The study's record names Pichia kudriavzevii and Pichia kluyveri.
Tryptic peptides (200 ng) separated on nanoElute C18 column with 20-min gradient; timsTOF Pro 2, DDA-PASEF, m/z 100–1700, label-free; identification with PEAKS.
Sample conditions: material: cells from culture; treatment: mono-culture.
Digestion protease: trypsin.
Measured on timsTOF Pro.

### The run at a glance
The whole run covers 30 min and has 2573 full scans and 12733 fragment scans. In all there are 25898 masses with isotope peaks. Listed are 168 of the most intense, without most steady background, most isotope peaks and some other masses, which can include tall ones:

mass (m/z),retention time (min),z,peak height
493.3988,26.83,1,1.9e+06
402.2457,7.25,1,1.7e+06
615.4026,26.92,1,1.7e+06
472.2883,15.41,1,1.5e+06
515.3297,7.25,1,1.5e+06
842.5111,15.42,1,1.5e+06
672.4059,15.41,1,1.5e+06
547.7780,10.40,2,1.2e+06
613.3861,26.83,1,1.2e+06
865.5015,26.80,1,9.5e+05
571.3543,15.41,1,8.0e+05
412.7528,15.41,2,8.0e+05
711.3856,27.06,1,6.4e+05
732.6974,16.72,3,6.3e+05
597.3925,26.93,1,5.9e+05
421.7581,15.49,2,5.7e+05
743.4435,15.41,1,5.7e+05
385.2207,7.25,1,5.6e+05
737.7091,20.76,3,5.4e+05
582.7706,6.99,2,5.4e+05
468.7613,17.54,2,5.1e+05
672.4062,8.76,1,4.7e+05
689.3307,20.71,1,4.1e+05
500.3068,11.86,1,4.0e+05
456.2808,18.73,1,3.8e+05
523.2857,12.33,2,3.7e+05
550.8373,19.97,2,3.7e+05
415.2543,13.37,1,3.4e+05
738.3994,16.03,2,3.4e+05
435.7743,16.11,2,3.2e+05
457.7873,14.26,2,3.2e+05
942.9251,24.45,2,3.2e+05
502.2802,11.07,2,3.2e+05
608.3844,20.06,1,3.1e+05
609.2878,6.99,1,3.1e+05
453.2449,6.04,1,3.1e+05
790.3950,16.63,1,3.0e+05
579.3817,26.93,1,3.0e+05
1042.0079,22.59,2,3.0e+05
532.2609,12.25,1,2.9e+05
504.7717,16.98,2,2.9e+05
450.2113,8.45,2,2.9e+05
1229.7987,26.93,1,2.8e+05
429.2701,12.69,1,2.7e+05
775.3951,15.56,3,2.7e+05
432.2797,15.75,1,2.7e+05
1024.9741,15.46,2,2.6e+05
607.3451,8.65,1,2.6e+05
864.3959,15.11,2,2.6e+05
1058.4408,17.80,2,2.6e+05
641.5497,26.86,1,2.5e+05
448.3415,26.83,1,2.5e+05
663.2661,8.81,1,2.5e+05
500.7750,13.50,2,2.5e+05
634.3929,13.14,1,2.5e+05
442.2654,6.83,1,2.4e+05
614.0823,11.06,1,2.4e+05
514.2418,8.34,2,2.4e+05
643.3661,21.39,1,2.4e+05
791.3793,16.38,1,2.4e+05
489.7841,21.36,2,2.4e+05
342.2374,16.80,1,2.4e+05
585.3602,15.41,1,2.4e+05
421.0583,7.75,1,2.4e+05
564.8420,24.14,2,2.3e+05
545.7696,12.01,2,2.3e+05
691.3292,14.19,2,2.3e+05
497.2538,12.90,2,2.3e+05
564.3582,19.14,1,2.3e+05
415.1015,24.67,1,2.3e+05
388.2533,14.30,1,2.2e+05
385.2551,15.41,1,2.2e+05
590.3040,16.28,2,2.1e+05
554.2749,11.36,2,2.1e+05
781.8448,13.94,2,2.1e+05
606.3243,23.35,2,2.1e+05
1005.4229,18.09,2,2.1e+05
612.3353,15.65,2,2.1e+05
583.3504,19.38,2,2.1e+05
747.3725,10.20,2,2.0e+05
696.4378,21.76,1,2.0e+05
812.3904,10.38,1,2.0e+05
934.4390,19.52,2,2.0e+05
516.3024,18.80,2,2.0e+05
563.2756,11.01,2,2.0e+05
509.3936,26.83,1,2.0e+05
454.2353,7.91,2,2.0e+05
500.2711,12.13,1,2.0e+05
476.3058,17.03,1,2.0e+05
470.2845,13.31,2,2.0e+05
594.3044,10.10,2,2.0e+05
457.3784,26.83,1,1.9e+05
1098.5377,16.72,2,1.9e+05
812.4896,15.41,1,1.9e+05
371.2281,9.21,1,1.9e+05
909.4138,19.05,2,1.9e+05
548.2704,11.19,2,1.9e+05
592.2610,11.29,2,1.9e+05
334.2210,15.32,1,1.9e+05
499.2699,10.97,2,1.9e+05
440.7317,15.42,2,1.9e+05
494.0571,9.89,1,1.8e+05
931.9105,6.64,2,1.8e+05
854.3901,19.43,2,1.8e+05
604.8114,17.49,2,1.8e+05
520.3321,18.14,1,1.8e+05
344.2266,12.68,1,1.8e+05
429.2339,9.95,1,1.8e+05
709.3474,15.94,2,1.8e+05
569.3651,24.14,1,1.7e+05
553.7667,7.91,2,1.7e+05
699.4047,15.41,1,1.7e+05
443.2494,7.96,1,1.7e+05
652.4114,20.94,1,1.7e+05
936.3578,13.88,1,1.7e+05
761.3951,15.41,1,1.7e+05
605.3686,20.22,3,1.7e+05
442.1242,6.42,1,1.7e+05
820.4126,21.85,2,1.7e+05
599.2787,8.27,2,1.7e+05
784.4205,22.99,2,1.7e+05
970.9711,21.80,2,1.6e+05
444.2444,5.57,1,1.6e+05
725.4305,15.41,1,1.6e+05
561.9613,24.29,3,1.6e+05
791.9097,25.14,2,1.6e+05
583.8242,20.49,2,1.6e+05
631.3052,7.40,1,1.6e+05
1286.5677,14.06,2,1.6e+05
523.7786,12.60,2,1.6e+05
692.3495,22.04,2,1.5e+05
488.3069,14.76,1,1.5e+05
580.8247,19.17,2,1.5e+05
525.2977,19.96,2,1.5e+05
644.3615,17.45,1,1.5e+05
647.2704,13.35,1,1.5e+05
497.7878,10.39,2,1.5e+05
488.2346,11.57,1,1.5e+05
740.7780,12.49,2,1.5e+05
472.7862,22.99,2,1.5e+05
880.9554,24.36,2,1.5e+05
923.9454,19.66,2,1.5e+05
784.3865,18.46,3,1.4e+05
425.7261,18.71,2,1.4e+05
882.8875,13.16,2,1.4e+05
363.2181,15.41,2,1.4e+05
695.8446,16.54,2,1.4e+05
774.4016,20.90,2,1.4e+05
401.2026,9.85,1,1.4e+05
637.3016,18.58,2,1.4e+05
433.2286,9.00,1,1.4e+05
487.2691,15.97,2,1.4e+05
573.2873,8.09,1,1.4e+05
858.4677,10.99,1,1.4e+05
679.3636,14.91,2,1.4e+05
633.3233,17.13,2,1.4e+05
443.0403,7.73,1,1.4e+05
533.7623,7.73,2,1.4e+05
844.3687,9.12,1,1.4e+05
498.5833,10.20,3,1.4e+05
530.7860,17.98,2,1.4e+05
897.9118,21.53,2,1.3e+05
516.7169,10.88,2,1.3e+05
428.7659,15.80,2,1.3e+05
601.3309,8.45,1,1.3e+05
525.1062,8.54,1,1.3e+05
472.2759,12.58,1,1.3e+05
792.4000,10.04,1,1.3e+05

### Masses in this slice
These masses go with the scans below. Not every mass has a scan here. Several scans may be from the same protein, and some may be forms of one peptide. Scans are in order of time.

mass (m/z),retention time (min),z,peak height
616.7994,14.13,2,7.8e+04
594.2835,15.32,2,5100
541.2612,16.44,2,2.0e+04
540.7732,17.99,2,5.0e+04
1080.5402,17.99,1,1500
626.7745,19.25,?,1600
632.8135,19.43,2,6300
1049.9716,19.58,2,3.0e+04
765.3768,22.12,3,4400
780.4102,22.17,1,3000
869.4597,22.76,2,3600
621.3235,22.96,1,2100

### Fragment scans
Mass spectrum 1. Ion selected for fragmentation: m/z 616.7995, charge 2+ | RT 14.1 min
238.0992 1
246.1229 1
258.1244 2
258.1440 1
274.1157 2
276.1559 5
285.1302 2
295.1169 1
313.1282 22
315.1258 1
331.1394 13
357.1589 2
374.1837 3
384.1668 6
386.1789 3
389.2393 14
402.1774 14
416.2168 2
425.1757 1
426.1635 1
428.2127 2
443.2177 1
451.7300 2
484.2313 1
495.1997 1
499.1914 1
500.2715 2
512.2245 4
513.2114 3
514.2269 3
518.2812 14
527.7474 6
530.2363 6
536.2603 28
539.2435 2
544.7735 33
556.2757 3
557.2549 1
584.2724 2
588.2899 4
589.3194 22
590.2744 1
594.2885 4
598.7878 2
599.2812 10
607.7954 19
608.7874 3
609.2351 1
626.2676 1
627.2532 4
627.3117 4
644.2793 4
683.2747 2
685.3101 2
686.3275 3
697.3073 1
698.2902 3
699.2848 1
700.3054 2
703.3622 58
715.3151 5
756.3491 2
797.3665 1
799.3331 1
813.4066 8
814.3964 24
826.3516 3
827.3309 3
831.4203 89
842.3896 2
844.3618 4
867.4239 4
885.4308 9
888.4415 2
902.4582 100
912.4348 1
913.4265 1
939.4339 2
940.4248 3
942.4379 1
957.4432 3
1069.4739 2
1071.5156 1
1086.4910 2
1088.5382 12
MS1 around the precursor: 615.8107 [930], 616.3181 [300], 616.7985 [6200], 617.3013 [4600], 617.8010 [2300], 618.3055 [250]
Proposed peptide: GSWAQNAEIEK [very strong, 99%]
Protein: Peptidase A1 domain-containing protein (DAPK24_012890, A0AAV5QZT9)
Assigned peaks: 276.16 = y2, 389.24 = y3, 518.28 = y4, 589.32 = y5, 703.36 = y6, 831.42 = y7, 416.22 = y7 2+, 902.46 = y8, 451.73 = y8 2+, 1088.54 = y9, 544.77 = y9 2+, 588.29 = y10 2+, 331.14 = b3, 402.18 = b4, 530.24 = b5, 644.28 = b6, 715.32 = b7, 844.36 = b8, 957.44 = b9, 1086.49 = b10, 258.14 = y2-H2O, 500.27 = y4-H2O, 813.41 = y7-H2O, 814.40 = y7-NH3, 885.43 = y8-NH3, 443.22 = y8-NH3 2+, 1071.52 = y9-NH3, 536.26 = y9-NH3 2+, 313.13 = b3-H2O, 384.17 = b4-H2O, 512.22 = b5-H2O, 513.21 = b5-NH3, 626.27 = b6-H2O, 627.25 = b6-NH3, 697.31 = b7-H2O, 698.29 = b7-NH3, 826.35 = b8-H2O, 827.33 = b8-NH3, 939.43 = b9-H2O, 940.42 = b9-NH3, 374.18 = a4, 607.80 = precursor-H2O 2+, 258.12 = internal-WA, 428.21 = internal-NAEI

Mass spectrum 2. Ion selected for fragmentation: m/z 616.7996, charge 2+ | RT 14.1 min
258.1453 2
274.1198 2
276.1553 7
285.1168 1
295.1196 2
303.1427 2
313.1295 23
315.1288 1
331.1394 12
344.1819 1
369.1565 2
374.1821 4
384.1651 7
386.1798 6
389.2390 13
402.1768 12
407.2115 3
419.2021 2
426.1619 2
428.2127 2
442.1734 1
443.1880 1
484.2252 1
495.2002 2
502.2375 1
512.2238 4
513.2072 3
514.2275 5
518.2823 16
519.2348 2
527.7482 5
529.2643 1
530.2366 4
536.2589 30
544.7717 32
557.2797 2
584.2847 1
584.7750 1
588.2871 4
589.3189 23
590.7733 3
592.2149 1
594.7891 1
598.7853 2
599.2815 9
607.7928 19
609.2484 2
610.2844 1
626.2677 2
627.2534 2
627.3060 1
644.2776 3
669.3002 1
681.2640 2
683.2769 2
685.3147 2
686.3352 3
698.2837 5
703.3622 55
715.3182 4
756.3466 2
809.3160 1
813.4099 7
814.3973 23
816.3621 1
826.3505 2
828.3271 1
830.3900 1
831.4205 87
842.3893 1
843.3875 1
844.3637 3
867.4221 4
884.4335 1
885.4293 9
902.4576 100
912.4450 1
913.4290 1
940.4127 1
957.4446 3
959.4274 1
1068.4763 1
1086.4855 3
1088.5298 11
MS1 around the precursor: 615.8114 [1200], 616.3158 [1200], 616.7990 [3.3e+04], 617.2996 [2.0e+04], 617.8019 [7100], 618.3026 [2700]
The same precursor as scan 1 and at about the same time. The peaks in common include that scan's y4, y5, y6, y7, y8, y9, y9 2+ and y10 2+.
Proposed peptide: GSWAQNAEIEK [very strong, 99%]
Protein: Peptidase A1 domain-containing protein (DAPK24_012890, A0AAV5QZT9)
Assigned peaks: 276.16 = y2, 389.24 = y3, 518.28 = y4, 589.32 = y5, 703.36 = y6, 831.42 = y7, 902.46 = y8, 1088.53 = y9, 544.77 = y9 2+, 588.29 = y10 2+, 331.14 = b3, 402.18 = b4, 530.24 = b5, 644.28 = b6, 715.32 = b7, 844.36 = b8, 957.44 = b9, 1086.49 = b10, 258.15 = y2-H2O, 686.34 = y6-NH3, 813.41 = y7-H2O, 814.40 = y7-NH3, 407.21 = y7-H2O 2+, 885.43 = y8-NH3, 536.26 = y9-NH3 2+, 313.13 = b3-H2O, 384.17 = b4-H2O, 512.22 = b5-H2O, 513.21 = b5-NH3, 626.27 = b6-H2O, 627.25 = b6-NH3, 698.28 = b7-NH3, 826.35 = b8-H2O, 940.41 = b9-NH3, 1068.48 = b10-H2O, 303.14 = a3, 374.18 = a4, 502.24 = a5, 816.36 = a8, 607.79 = precursor-H2O 2+, 274.12 = internal-SW, 315.13 = internal-NAE, 386.18 = internal-WAQ, 428.21 = internal-NAEI, 443.19 = internal-QNAE

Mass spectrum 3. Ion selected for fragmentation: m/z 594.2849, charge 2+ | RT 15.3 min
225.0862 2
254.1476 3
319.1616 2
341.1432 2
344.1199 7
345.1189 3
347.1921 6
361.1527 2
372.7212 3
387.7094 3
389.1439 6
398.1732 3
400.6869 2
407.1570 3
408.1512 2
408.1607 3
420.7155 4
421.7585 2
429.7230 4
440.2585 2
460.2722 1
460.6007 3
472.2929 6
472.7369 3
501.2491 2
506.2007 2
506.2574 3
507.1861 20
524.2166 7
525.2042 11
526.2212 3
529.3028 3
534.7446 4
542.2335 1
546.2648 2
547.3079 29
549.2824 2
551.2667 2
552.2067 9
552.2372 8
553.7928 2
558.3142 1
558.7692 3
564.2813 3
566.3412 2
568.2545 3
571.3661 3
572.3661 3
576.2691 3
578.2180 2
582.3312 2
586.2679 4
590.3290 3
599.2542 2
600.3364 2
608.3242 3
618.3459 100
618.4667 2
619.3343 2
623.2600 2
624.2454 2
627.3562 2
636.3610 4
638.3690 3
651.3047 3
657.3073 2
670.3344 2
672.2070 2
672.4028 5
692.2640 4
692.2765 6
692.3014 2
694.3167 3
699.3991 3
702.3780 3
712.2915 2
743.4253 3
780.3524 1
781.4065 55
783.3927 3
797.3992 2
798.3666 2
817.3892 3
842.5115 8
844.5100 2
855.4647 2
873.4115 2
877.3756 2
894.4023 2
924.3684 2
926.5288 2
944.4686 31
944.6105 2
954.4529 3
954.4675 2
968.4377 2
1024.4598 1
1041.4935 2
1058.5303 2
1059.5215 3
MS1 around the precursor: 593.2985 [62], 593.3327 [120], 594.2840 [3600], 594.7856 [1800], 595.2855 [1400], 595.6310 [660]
Proposed peptide: ENYYASLAEK [very strong, 99%]
Protein: Cytochrome c oxidase subunit 9, mitochondrial (DAPK24_001930, A0AAV5QXU4)
Assigned peaks: 347.19 = y3, 460.27 = y4, 547.31 = y5, 618.35 = y6, 781.41 = y7, 944.47 = y8, 472.74 = y8 2+, 1058.53 = y9, 407.16 = b3, 529.30 = y5-H2O, 600.34 = y6-H2O, 1041.49 = y9-NH3, 389.14 = b3-H2O, 552.21 = b4-H2O, 894.40 = b8-H2O, 398.17 = internal-YYA

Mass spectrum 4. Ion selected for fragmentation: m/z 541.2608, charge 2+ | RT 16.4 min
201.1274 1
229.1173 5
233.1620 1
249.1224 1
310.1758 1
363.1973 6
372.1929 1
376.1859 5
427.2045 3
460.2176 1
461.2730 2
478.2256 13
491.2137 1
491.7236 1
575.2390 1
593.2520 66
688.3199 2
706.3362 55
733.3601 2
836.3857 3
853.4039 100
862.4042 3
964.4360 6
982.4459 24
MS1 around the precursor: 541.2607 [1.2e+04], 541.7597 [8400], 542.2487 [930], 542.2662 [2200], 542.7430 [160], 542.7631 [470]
Proposed peptide: VEFLDDTSR [very strong, 99%]
Protein: 40S ribosomal protein S28 (BOH78_2166, A0A1V2LNH2)
Assigned peaks: 363.20 = y3, 478.23 = y4, 593.25 = y5, 706.34 = y6, 853.40 = y7, 427.20 = y7 2+, 982.45 = y8, 491.72 = y8 2+, 229.12 = b2, 376.19 = b3, 460.22 = y4-H2O, 575.24 = y5-H2O, 688.32 = y6-H2O, 836.39 = y7-NH3, 964.44 = y8-H2O, 491.21 = internal-FLDD

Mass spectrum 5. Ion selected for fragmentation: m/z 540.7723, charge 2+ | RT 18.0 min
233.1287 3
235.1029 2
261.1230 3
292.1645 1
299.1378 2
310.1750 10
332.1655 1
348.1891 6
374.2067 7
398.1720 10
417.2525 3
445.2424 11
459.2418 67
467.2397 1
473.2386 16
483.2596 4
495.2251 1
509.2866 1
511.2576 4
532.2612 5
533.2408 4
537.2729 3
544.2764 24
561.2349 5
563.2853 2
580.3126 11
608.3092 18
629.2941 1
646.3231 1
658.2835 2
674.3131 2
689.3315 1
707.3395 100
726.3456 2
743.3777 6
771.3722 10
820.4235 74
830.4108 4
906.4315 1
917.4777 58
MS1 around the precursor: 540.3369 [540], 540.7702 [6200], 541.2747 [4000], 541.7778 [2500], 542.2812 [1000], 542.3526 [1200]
Proposed peptide: YPIYAYYK [very strong, 99%]
Protein: Peptidase A1 domain-containing protein (DAPK24_012890, A0AAV5QZT9)
Assigned peaks: 310.18 = y2, 473.24 = y3, 544.28 = y4, 707.34 = y5, 820.42 = y6, 917.48 = y7, 459.24 = y7 2+, 261.12 = b2, 374.21 = b3, 537.27 = b4, 608.31 = b5, 771.37 = b6, 292.16 = y2-H2O, 233.13 = a2, 580.31 = a5, 743.38 = a6, 532.26 = precursor-NH3 2+, 348.19 = internal-IYA, 398.17 = internal-YAY, 445.24 = internal-PIYA, 511.26 = internal-IYAY, 561.23 = internal-YAYY

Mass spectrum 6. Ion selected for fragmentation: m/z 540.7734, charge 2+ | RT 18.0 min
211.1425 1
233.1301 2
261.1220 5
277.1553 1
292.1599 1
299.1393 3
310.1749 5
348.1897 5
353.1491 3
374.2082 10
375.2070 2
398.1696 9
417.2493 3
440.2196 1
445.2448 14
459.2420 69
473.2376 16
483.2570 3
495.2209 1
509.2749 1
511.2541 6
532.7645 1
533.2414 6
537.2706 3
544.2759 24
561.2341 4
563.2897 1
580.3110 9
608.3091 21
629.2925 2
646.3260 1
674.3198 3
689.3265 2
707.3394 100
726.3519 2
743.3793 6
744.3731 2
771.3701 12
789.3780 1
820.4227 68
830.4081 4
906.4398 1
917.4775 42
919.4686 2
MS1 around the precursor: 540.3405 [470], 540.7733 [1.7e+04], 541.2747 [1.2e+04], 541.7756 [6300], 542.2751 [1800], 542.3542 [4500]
Same precursor as scan 5 and at about the same time. Recurring here: that scan's b6, y2, y3, y4, y5, y6, y7 and y7 2+.
Proposed peptide: YPIYAYYK [very strong, 99%]
Protein: Peptidase A1 domain-containing protein (DAPK24_012890, A0AAV5QZT9)
Assigned peaks: 310.17 = y2, 473.24 = y3, 544.28 = y4, 707.34 = y5, 820.42 = y6, 917.48 = y7, 459.24 = y7 2+, 261.12 = b2, 374.21 = b3, 537.27 = b4, 608.31 = b5, 771.37 = b6, 233.13 = a2, 509.27 = a4, 580.31 = a5, 743.38 = a6, 211.14 = internal-PI, 277.16 = internal-IY, 348.19 = internal-IYA, 398.17 = internal-YAY, 445.24 = internal-PIYA, 511.25 = internal-IYAY, 561.23 = internal-YAYY

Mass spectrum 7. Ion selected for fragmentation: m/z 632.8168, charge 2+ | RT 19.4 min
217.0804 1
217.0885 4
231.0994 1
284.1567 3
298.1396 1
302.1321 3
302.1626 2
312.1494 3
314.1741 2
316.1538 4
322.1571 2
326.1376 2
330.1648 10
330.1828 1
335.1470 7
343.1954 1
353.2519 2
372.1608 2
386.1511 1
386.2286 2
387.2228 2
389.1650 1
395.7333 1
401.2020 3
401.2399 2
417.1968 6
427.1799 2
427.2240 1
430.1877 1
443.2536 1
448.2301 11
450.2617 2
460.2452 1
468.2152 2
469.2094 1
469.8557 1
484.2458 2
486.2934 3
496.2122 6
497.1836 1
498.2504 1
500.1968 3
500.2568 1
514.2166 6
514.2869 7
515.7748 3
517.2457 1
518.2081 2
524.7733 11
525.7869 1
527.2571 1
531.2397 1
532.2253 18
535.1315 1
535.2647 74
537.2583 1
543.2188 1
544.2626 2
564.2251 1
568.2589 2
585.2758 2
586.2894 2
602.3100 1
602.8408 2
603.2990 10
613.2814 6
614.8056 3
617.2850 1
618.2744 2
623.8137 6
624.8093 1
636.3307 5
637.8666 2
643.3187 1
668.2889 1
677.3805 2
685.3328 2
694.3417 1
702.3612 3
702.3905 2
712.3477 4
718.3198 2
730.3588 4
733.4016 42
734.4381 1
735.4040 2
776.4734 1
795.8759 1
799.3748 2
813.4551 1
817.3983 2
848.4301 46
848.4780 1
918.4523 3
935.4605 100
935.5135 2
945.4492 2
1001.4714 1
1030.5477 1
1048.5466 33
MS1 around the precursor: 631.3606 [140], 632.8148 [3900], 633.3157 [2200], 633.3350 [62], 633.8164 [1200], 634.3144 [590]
Proposed peptide: SELSDVVSLC(cam)R [very strong, 99%]
Protein: Uncharacterized protein (DAPK24_002960, A0AAV5QZ62)
Assigned peaks: 335.15 = y2, 448.23 = y3, 535.26 = y4, 733.40 = y6, 848.43 = y7, 935.46 = y8, 1048.55 = y9, 524.77 = y9 2+, 217.08 = b2, 330.16 = b3, 417.20 = b4, 532.23 = b5, 730.36 = b7, 817.40 = b8, 517.25 = y4-H2O, 1030.55 = y9-H2O, 515.77 = y9-H2O 2+, 312.15 = b3-H2O, 514.22 = b5-H2O, 613.28 = b6-H2O, 712.35 = b7-H2O, 799.37 = b8-H2O, 702.36 = a7, 623.81 = precursor-H2O 2+, 302.13 = internal-SDV, 401.20 = internal-SDVV

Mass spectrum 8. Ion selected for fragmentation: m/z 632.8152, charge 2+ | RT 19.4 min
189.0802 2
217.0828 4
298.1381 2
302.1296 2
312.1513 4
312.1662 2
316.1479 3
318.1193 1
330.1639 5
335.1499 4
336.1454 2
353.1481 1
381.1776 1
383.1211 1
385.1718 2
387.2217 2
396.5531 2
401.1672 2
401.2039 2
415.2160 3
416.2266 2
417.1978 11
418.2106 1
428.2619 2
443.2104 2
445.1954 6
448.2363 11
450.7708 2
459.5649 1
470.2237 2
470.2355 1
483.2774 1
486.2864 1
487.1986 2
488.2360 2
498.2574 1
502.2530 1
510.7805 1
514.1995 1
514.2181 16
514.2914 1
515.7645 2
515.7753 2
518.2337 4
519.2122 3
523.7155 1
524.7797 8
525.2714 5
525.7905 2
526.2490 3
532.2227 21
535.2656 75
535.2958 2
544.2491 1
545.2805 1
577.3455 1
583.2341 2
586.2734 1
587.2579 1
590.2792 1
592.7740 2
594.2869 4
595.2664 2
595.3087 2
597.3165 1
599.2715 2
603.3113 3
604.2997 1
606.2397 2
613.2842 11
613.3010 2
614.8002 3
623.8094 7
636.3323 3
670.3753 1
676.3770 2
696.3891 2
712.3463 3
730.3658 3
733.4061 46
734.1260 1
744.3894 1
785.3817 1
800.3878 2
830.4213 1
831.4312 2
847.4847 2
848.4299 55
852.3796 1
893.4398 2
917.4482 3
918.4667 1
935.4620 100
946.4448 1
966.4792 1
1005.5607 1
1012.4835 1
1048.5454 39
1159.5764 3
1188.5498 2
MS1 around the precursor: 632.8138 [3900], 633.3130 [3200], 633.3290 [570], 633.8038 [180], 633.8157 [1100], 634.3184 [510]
The same precursor as scan 7 and at about the same time. The peaks in common include that scan's y2, y3, y4, y6, y7, y8, y9 and y9 2+.
Proposed peptide: SELSDVVSLC(cam)R [very strong, 99%]
Protein: Uncharacterized protein (DAPK24_002960, A0AAV5QZ62)
Assigned peaks: 335.15 = y2, 448.24 = y3, 535.27 = y4, 733.41 = y6, 848.43 = y7, 935.46 = y8, 1048.55 = y9, 524.78 = y9 2+, 217.08 = b2, 330.16 = b3, 417.20 = b4, 532.22 = b5, 730.37 = b7, 318.12 = y2-NH3, 518.23 = y4-NH3, 830.42 = y7-H2O, 917.45 = y8-H2O, 515.78 = y9-H2O 2+, 1159.58 = y10-H2O, 312.15 = b3-H2O, 514.22 = b5-H2O, 613.28 = b6-H2O, 712.35 = b7-H2O, 623.81 = precursor-H2O 2+, 298.14 = internal-LSD-H2O, 316.15 = internal-LSD, 401.20 = internal-SDVV, 415.22 = internal-LSDV, 445.20 = internal-ELSD

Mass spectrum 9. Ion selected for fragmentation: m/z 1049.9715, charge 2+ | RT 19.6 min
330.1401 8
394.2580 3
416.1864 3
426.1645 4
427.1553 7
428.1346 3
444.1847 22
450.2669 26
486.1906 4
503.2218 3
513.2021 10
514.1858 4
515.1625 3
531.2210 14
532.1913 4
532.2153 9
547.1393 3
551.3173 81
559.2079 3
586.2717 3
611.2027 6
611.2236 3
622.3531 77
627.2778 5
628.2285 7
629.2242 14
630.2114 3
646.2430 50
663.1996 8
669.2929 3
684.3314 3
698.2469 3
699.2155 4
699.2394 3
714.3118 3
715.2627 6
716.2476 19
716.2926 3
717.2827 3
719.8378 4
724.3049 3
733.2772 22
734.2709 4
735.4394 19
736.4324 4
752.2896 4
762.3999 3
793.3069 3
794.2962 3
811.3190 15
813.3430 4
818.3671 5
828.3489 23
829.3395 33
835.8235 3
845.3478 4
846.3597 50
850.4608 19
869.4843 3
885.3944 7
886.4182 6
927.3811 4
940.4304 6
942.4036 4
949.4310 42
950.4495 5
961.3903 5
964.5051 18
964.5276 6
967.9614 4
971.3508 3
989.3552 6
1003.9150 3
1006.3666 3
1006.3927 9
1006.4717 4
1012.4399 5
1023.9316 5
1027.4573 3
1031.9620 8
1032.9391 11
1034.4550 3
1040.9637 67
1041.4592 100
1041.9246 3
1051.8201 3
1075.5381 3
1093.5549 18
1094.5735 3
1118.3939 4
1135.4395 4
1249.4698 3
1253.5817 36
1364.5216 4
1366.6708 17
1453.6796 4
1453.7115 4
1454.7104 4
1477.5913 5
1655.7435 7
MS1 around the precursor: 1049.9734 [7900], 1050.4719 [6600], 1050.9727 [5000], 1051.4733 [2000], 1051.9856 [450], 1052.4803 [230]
Proposed peptide: SNQNSDSLC(cam)ENDLATGFVK [very strong, 99%]
Protein: Uncharacterized protein (DAPK24_002960, A0AAV5QZ62)
Assigned peaks: 450.27 = y4, 551.32 = y5, 622.35 = y6, 735.44 = y7, 850.46 = y8, 964.51 = y9, 1093.55 = y10, 1253.58 = y11, 1366.67 = y12, 1453.71 = y13, 1655.74 = y15, 885.39 = y16 2+, 949.43 = y17 2+, 1006.47 = y18 2+, 330.14 = b3, 444.18 = b4, 531.22 = b5, 646.24 = b6, 733.28 = b7, 846.36 = b8, 1006.39 = b9, 1135.44 = b10, 1249.47 = b11, 1364.52 = b12, 1477.59 = b13, 1075.54 = y10-H2O, 940.43 = y17-H2O 2+, 427.16 = b4-NH3, 513.20 = b5-H2O, 514.19 = b5-NH3, 628.23 = b6-H2O, 629.22 = b6-NH3, 715.26 = b7-H2O, 716.25 = b7-NH3, 828.35 = b8-H2O, 829.34 = b8-NH3, 989.36 = b9-NH3, 1118.39 = b10-NH3, 416.19 = a4, 503.22 = a5, 818.37 = a8, 1040.96 = precursor-H2O 2+, 1041.46 = precursor-NH3 2+, 1454.71 = y13 iso1

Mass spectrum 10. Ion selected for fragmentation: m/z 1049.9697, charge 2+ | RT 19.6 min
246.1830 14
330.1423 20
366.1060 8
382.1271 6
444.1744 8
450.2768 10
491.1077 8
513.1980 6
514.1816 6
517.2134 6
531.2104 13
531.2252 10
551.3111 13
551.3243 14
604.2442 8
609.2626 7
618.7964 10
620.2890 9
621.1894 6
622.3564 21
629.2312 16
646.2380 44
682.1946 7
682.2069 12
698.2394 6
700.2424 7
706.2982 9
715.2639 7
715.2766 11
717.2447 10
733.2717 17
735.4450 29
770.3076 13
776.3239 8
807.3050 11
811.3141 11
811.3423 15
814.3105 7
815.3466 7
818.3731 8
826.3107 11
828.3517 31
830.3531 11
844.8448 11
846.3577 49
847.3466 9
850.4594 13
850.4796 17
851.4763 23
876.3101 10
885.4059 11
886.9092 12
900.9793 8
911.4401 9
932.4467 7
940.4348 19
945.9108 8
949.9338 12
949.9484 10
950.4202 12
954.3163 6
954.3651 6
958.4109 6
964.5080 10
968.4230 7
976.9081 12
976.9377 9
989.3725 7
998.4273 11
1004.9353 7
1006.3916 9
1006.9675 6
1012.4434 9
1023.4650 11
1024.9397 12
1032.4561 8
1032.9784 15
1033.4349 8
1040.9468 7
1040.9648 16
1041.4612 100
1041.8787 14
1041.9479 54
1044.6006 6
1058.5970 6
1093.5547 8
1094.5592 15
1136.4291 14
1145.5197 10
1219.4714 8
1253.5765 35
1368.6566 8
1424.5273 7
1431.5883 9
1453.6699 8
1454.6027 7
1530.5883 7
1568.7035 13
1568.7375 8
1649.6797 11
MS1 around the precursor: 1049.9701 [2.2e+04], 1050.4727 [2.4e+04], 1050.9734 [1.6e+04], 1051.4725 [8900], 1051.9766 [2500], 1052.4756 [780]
The same precursor as scan 9 and at about the same time. The peaks in common include scan 9's y5, y6, y7, y8, y9, y10, y11 and y16 2+.
Proposed peptide: SNQNSDSLC(cam)ENDLATGFVK [very strong, 99%]
Protein: Uncharacterized protein (DAPK24_002960, A0AAV5QZ62)
Assigned peaks: 246.18 = y2, 450.28 = y4, 551.32 = y5, 622.36 = y6, 735.45 = y7, 850.46 = y8, 964.51 = y9, 1093.55 = y10, 1253.58 = y11, 1568.74 = y14, 885.41 = y16 2+, 330.14 = b3, 531.21 = b5, 646.24 = b6, 733.27 = b7, 846.36 = b8, 1006.39 = b9, 1649.68 = b15, 940.43 = y17-H2O 2+, 513.20 = b5-H2O, 514.18 = b5-NH3, 715.26 = b7-H2O, 828.35 = b8-H2O, 989.37 = b9-NH3, 1530.59 = b14-H2O, 1040.96 = precursor-H2O 2+, 1041.46 = precursor-NH3 2+

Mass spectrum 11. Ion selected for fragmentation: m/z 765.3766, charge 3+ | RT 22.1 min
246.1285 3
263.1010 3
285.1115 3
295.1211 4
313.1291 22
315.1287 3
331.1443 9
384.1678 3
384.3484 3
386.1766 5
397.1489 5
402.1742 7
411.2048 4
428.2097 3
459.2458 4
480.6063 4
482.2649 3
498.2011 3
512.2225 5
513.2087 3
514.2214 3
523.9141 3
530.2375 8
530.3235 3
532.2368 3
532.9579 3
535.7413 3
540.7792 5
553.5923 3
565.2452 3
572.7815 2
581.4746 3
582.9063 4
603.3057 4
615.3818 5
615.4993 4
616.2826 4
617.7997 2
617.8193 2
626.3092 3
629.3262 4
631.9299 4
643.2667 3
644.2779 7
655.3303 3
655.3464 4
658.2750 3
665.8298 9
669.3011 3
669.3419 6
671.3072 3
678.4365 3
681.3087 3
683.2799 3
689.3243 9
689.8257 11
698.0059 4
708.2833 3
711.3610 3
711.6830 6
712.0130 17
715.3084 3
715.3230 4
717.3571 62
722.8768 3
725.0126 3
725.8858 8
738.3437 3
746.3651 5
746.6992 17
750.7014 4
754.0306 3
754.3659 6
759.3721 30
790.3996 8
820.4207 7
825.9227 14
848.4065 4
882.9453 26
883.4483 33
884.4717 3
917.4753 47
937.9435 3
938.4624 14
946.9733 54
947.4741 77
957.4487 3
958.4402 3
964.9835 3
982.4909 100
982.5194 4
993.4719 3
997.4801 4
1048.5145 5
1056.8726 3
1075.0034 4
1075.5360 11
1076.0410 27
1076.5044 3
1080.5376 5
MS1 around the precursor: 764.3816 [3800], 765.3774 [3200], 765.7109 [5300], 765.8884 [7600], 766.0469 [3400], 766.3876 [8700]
Against scan 2, this peptide measures about 1061.52 Da heavier. Shared peaks include scan 2's b3, b4, b5, b6, b7 and b9. Moved by the same mass, divided by the ion's charge: that scan's y9 2+ to 1075.54 (y17 2+ here).
Proposed peptide: GSWAQNAEIEKYPIYAYYK [very strong, 99%]
Protein: Peptidase A1 domain-containing protein (DAPK24_012890, A0AAV5QZT9)
Assigned peaks: 820.42 = y6, 917.48 = y7, 459.25 = y7 2+, 1080.54 = y8, 540.78 = y8 2+, 669.34 = y10 2+, 725.89 = y11 2+, 790.40 = y12 2+, 825.92 = y13 2+, 882.95 = y14 2+, 946.97 = y15 2+, 982.49 = y16 2+, 655.33 = y16 3+, 1075.54 = y17 2+, 746.37 = y18 3+, 331.14 = b3, 402.17 = b4, 530.24 = b5, 644.28 = b6, 715.32 = b7, 957.45 = b9, 689.32 = b12 2+, 717.36 = y11-NH3 2+, 938.46 = y15-NH3 2+, 313.13 = b3-H2O, 384.17 = b4-H2O, 512.22 = b5-H2O, 513.21 = b5-NH3, 616.28 = a6, 759.37 = precursor-H2O 3+, 315.13 = internal-NAE, 689.83 = b12 2+ iso1, 883.45 = y14 2+ iso1, 947.47 = y15 2+ iso1, 1076.04 = y17 2+ iso1

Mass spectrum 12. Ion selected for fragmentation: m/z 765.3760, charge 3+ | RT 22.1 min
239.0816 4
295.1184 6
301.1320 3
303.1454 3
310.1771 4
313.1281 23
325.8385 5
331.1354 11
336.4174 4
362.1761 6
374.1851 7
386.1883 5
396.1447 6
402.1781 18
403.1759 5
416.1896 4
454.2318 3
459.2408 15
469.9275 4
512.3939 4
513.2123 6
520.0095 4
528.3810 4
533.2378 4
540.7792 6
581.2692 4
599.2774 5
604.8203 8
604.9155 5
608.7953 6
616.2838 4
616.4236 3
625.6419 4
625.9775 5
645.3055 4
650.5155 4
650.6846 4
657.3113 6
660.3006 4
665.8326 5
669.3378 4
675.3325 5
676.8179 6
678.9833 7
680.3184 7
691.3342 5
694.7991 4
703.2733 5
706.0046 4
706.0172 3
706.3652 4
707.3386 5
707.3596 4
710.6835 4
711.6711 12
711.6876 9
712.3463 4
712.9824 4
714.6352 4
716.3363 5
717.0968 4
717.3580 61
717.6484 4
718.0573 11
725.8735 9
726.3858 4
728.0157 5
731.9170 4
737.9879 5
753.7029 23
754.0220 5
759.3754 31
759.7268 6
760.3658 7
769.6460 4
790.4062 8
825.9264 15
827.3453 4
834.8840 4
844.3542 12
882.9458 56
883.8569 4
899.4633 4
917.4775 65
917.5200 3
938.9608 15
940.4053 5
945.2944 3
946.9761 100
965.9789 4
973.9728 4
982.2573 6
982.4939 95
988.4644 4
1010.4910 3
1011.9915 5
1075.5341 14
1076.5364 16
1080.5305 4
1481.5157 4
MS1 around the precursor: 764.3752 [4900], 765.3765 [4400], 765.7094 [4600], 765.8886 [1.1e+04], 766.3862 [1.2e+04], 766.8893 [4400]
The same precursor as scan 11 and at about the same time. Shared peaks include scan 11's y10 2+, y11 2+, y12 2+, y13 2+, y14 2+, y15 2+, y16 2+ and y17 2+.
Proposed peptide: GSWAQNAEIEKYPIYAYYK [very strong, 99%]
Protein: Peptidase A1 domain-containing protein (DAPK24_012890, A0AAV5QZT9)
Assigned peaks: 310.18 = y2, 707.34 = y5, 917.48 = y7, 459.24 = y7 2+, 1080.53 = y8, 540.78 = y8 2+, 604.82 = y9 2+, 669.34 = y10 2+, 725.87 = y11 2+, 790.41 = y12 2+, 825.93 = y13 2+, 882.95 = y14 2+, 946.98 = y15 2+, 982.49 = y16 2+, 1075.53 = y17 2+, 717.36 = y17 3+, 331.14 = b3, 402.18 = b4, 844.35 = b8, 973.97 = y16-NH3 2+, 313.13 = b3-H2O, 513.21 = b5-NH3, 940.41 = b9-NH3, 599.28 = b11-NH3 2+, 680.32 = b12-H2O 2+, 303.15 = a3, 374.19 = a4, 759.38 = precursor-H2O 3+

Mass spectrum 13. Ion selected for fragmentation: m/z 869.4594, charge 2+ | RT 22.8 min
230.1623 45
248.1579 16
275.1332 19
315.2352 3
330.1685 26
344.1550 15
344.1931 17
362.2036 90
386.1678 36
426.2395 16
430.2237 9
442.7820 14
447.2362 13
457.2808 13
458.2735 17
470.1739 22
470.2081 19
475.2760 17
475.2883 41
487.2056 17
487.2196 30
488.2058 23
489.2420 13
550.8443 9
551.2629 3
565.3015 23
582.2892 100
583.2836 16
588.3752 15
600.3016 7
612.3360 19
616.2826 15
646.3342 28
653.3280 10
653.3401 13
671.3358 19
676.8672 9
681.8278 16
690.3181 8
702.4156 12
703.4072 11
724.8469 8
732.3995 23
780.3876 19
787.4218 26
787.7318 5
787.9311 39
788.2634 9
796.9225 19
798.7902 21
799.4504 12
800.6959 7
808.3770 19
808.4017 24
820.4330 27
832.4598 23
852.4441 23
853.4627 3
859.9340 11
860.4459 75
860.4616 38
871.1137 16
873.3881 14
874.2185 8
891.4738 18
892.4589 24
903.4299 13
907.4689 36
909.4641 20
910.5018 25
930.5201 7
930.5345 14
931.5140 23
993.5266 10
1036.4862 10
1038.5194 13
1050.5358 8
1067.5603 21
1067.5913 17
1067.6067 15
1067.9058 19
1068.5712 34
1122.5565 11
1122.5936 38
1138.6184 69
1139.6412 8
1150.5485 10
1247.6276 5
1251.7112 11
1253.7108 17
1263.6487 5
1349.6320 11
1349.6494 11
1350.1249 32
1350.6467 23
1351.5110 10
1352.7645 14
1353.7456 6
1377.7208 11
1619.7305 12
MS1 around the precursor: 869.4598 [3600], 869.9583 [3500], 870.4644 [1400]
Proposed peptide: (ac)-SQQTIAHVENLINTK [very strong, 99%]
Protein: Dithiol glutaredoxin (DAPK24_053590, A0AAV5RDS7)
Assigned peaks: 248.16 = y2, 362.20 = y3, 475.29 = y4, 588.38 = y5, 702.42 = y6, 930.52 = y8, 1067.59 = y9, 1138.62 = y10, 1251.71 = y11, 1352.76 = y12, 676.87 = y12 2+, 386.17 = b3, 487.22 = b4, 600.30 = b5, 671.34 = b6, 808.40 = b7, 907.47 = b8, 1036.49 = b9, 1150.55 = b10, 1263.65 = b11, 344.19 = y3-H2O, 457.28 = y4-H2O, 732.40 = y13-NH3 2+, 582.29 = b5-H2O, 583.28 = b5-NH3, 653.33 = b6-H2O, 1122.56 = a10, 860.46 = precursor-H2O 2+

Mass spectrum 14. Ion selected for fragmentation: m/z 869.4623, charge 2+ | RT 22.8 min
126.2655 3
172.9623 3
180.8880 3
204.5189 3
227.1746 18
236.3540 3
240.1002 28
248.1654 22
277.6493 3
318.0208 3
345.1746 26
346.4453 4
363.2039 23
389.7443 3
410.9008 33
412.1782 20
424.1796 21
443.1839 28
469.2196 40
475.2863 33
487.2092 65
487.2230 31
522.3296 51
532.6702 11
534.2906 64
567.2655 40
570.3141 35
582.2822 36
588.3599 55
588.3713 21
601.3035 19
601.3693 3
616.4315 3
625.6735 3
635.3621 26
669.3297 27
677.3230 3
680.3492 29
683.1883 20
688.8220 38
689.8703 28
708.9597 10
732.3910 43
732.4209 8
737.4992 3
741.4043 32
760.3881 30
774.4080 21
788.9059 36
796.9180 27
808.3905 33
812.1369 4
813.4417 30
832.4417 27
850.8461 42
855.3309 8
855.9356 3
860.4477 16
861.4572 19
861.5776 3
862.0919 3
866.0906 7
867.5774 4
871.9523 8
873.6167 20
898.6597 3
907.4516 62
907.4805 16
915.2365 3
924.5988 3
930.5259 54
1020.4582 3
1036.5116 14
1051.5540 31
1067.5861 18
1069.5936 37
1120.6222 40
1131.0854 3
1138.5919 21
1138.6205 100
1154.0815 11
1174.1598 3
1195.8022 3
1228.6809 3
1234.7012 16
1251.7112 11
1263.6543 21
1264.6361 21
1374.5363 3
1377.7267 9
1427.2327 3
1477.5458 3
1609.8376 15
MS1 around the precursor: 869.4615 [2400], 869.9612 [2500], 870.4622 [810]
Same precursor as scan 13 and at about the same time. Recurring here: that scan's b11, y2, y4, y5, y8, y9, y10 and y11.
Proposed peptide: (ac)-SQQTIAHVENLINTK [very strong, 99%]
Protein: Dithiol glutaredoxin (DAPK24_053590, A0AAV5RDS7)
Assigned peaks: 248.17 = y2, 475.29 = y4, 588.37 = y5, 930.53 = y8, 1067.59 = y9, 534.29 = y9 2+, 1138.62 = y10, 1251.71 = y11, 487.21 = b4, 808.39 = b7, 907.45 = b8, 1036.51 = b9, 1263.65 = b11, 345.17 = y3-NH3, 813.44 = y7-H2O, 1120.62 = y10-H2O, 1234.70 = y11-NH3, 732.39 = y13-NH3 2+, 240.10 = b2-H2O, 582.28 = b5-H2O, 567.27 = b10-NH3 2+, 680.35 = b12-NH3 2+, 860.45 = precursor-H2O 2+, 227.17 = internal-LI

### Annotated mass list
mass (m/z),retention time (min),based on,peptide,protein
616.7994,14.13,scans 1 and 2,GSWAQNAEIEK,Peptidase A1 domain-containing protein (A0AAV5QZT9)
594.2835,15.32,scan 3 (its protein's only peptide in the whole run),ENYYASLAEK,"Cytochrome c oxidase subunit 9, mitochondrial (A0AAV5QXU4) (rests on one peptide)"
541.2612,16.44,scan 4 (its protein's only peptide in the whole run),VEFLDDTSR,40S ribosomal protein S28 (A0A1V2LNH2) (rests on one peptide)
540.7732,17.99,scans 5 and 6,YPIYAYYK,Peptidase A1 domain-containing protein (A0AAV5QZT9)
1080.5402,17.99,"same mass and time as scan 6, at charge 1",YPIYAYYK,Peptidase A1 domain-containing protein (A0AAV5QZT9)
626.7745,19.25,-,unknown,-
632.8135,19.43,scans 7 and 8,SELSDVVSLC(cam)R,Uncharacterized protein (A0AAV5QZ62)
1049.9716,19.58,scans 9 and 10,SNQNSDSLC(cam)ENDLATGFVK,Uncharacterized protein (A0AAV5QZ62)
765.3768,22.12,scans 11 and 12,GSWAQNAEIEKYPIYAYYK,Peptidase A1 domain-containing protein (A0AAV5QZT9)
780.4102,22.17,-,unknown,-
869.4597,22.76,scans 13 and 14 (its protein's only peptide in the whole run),(ac)-SQQTIAHVENLINTK,Dithiol glutaredoxin (A0AAV5RDS7) (rests on one peptide)
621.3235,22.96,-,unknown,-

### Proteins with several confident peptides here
- Scans 1, 2, 5, 6, 11 and 12: 3 peptides of Peptidase A1 domain-containing protein (DAPK24_012890, A0AAV5QZT9). These scans cover residues 35-53 of its 616 residues.
- Scans 7, 8, 9 and 10: 2 peptides of Uncharacterized protein (DAPK24_002960, A0AAV5QZ62). These scans cover residues 217-246 of its 387 residues.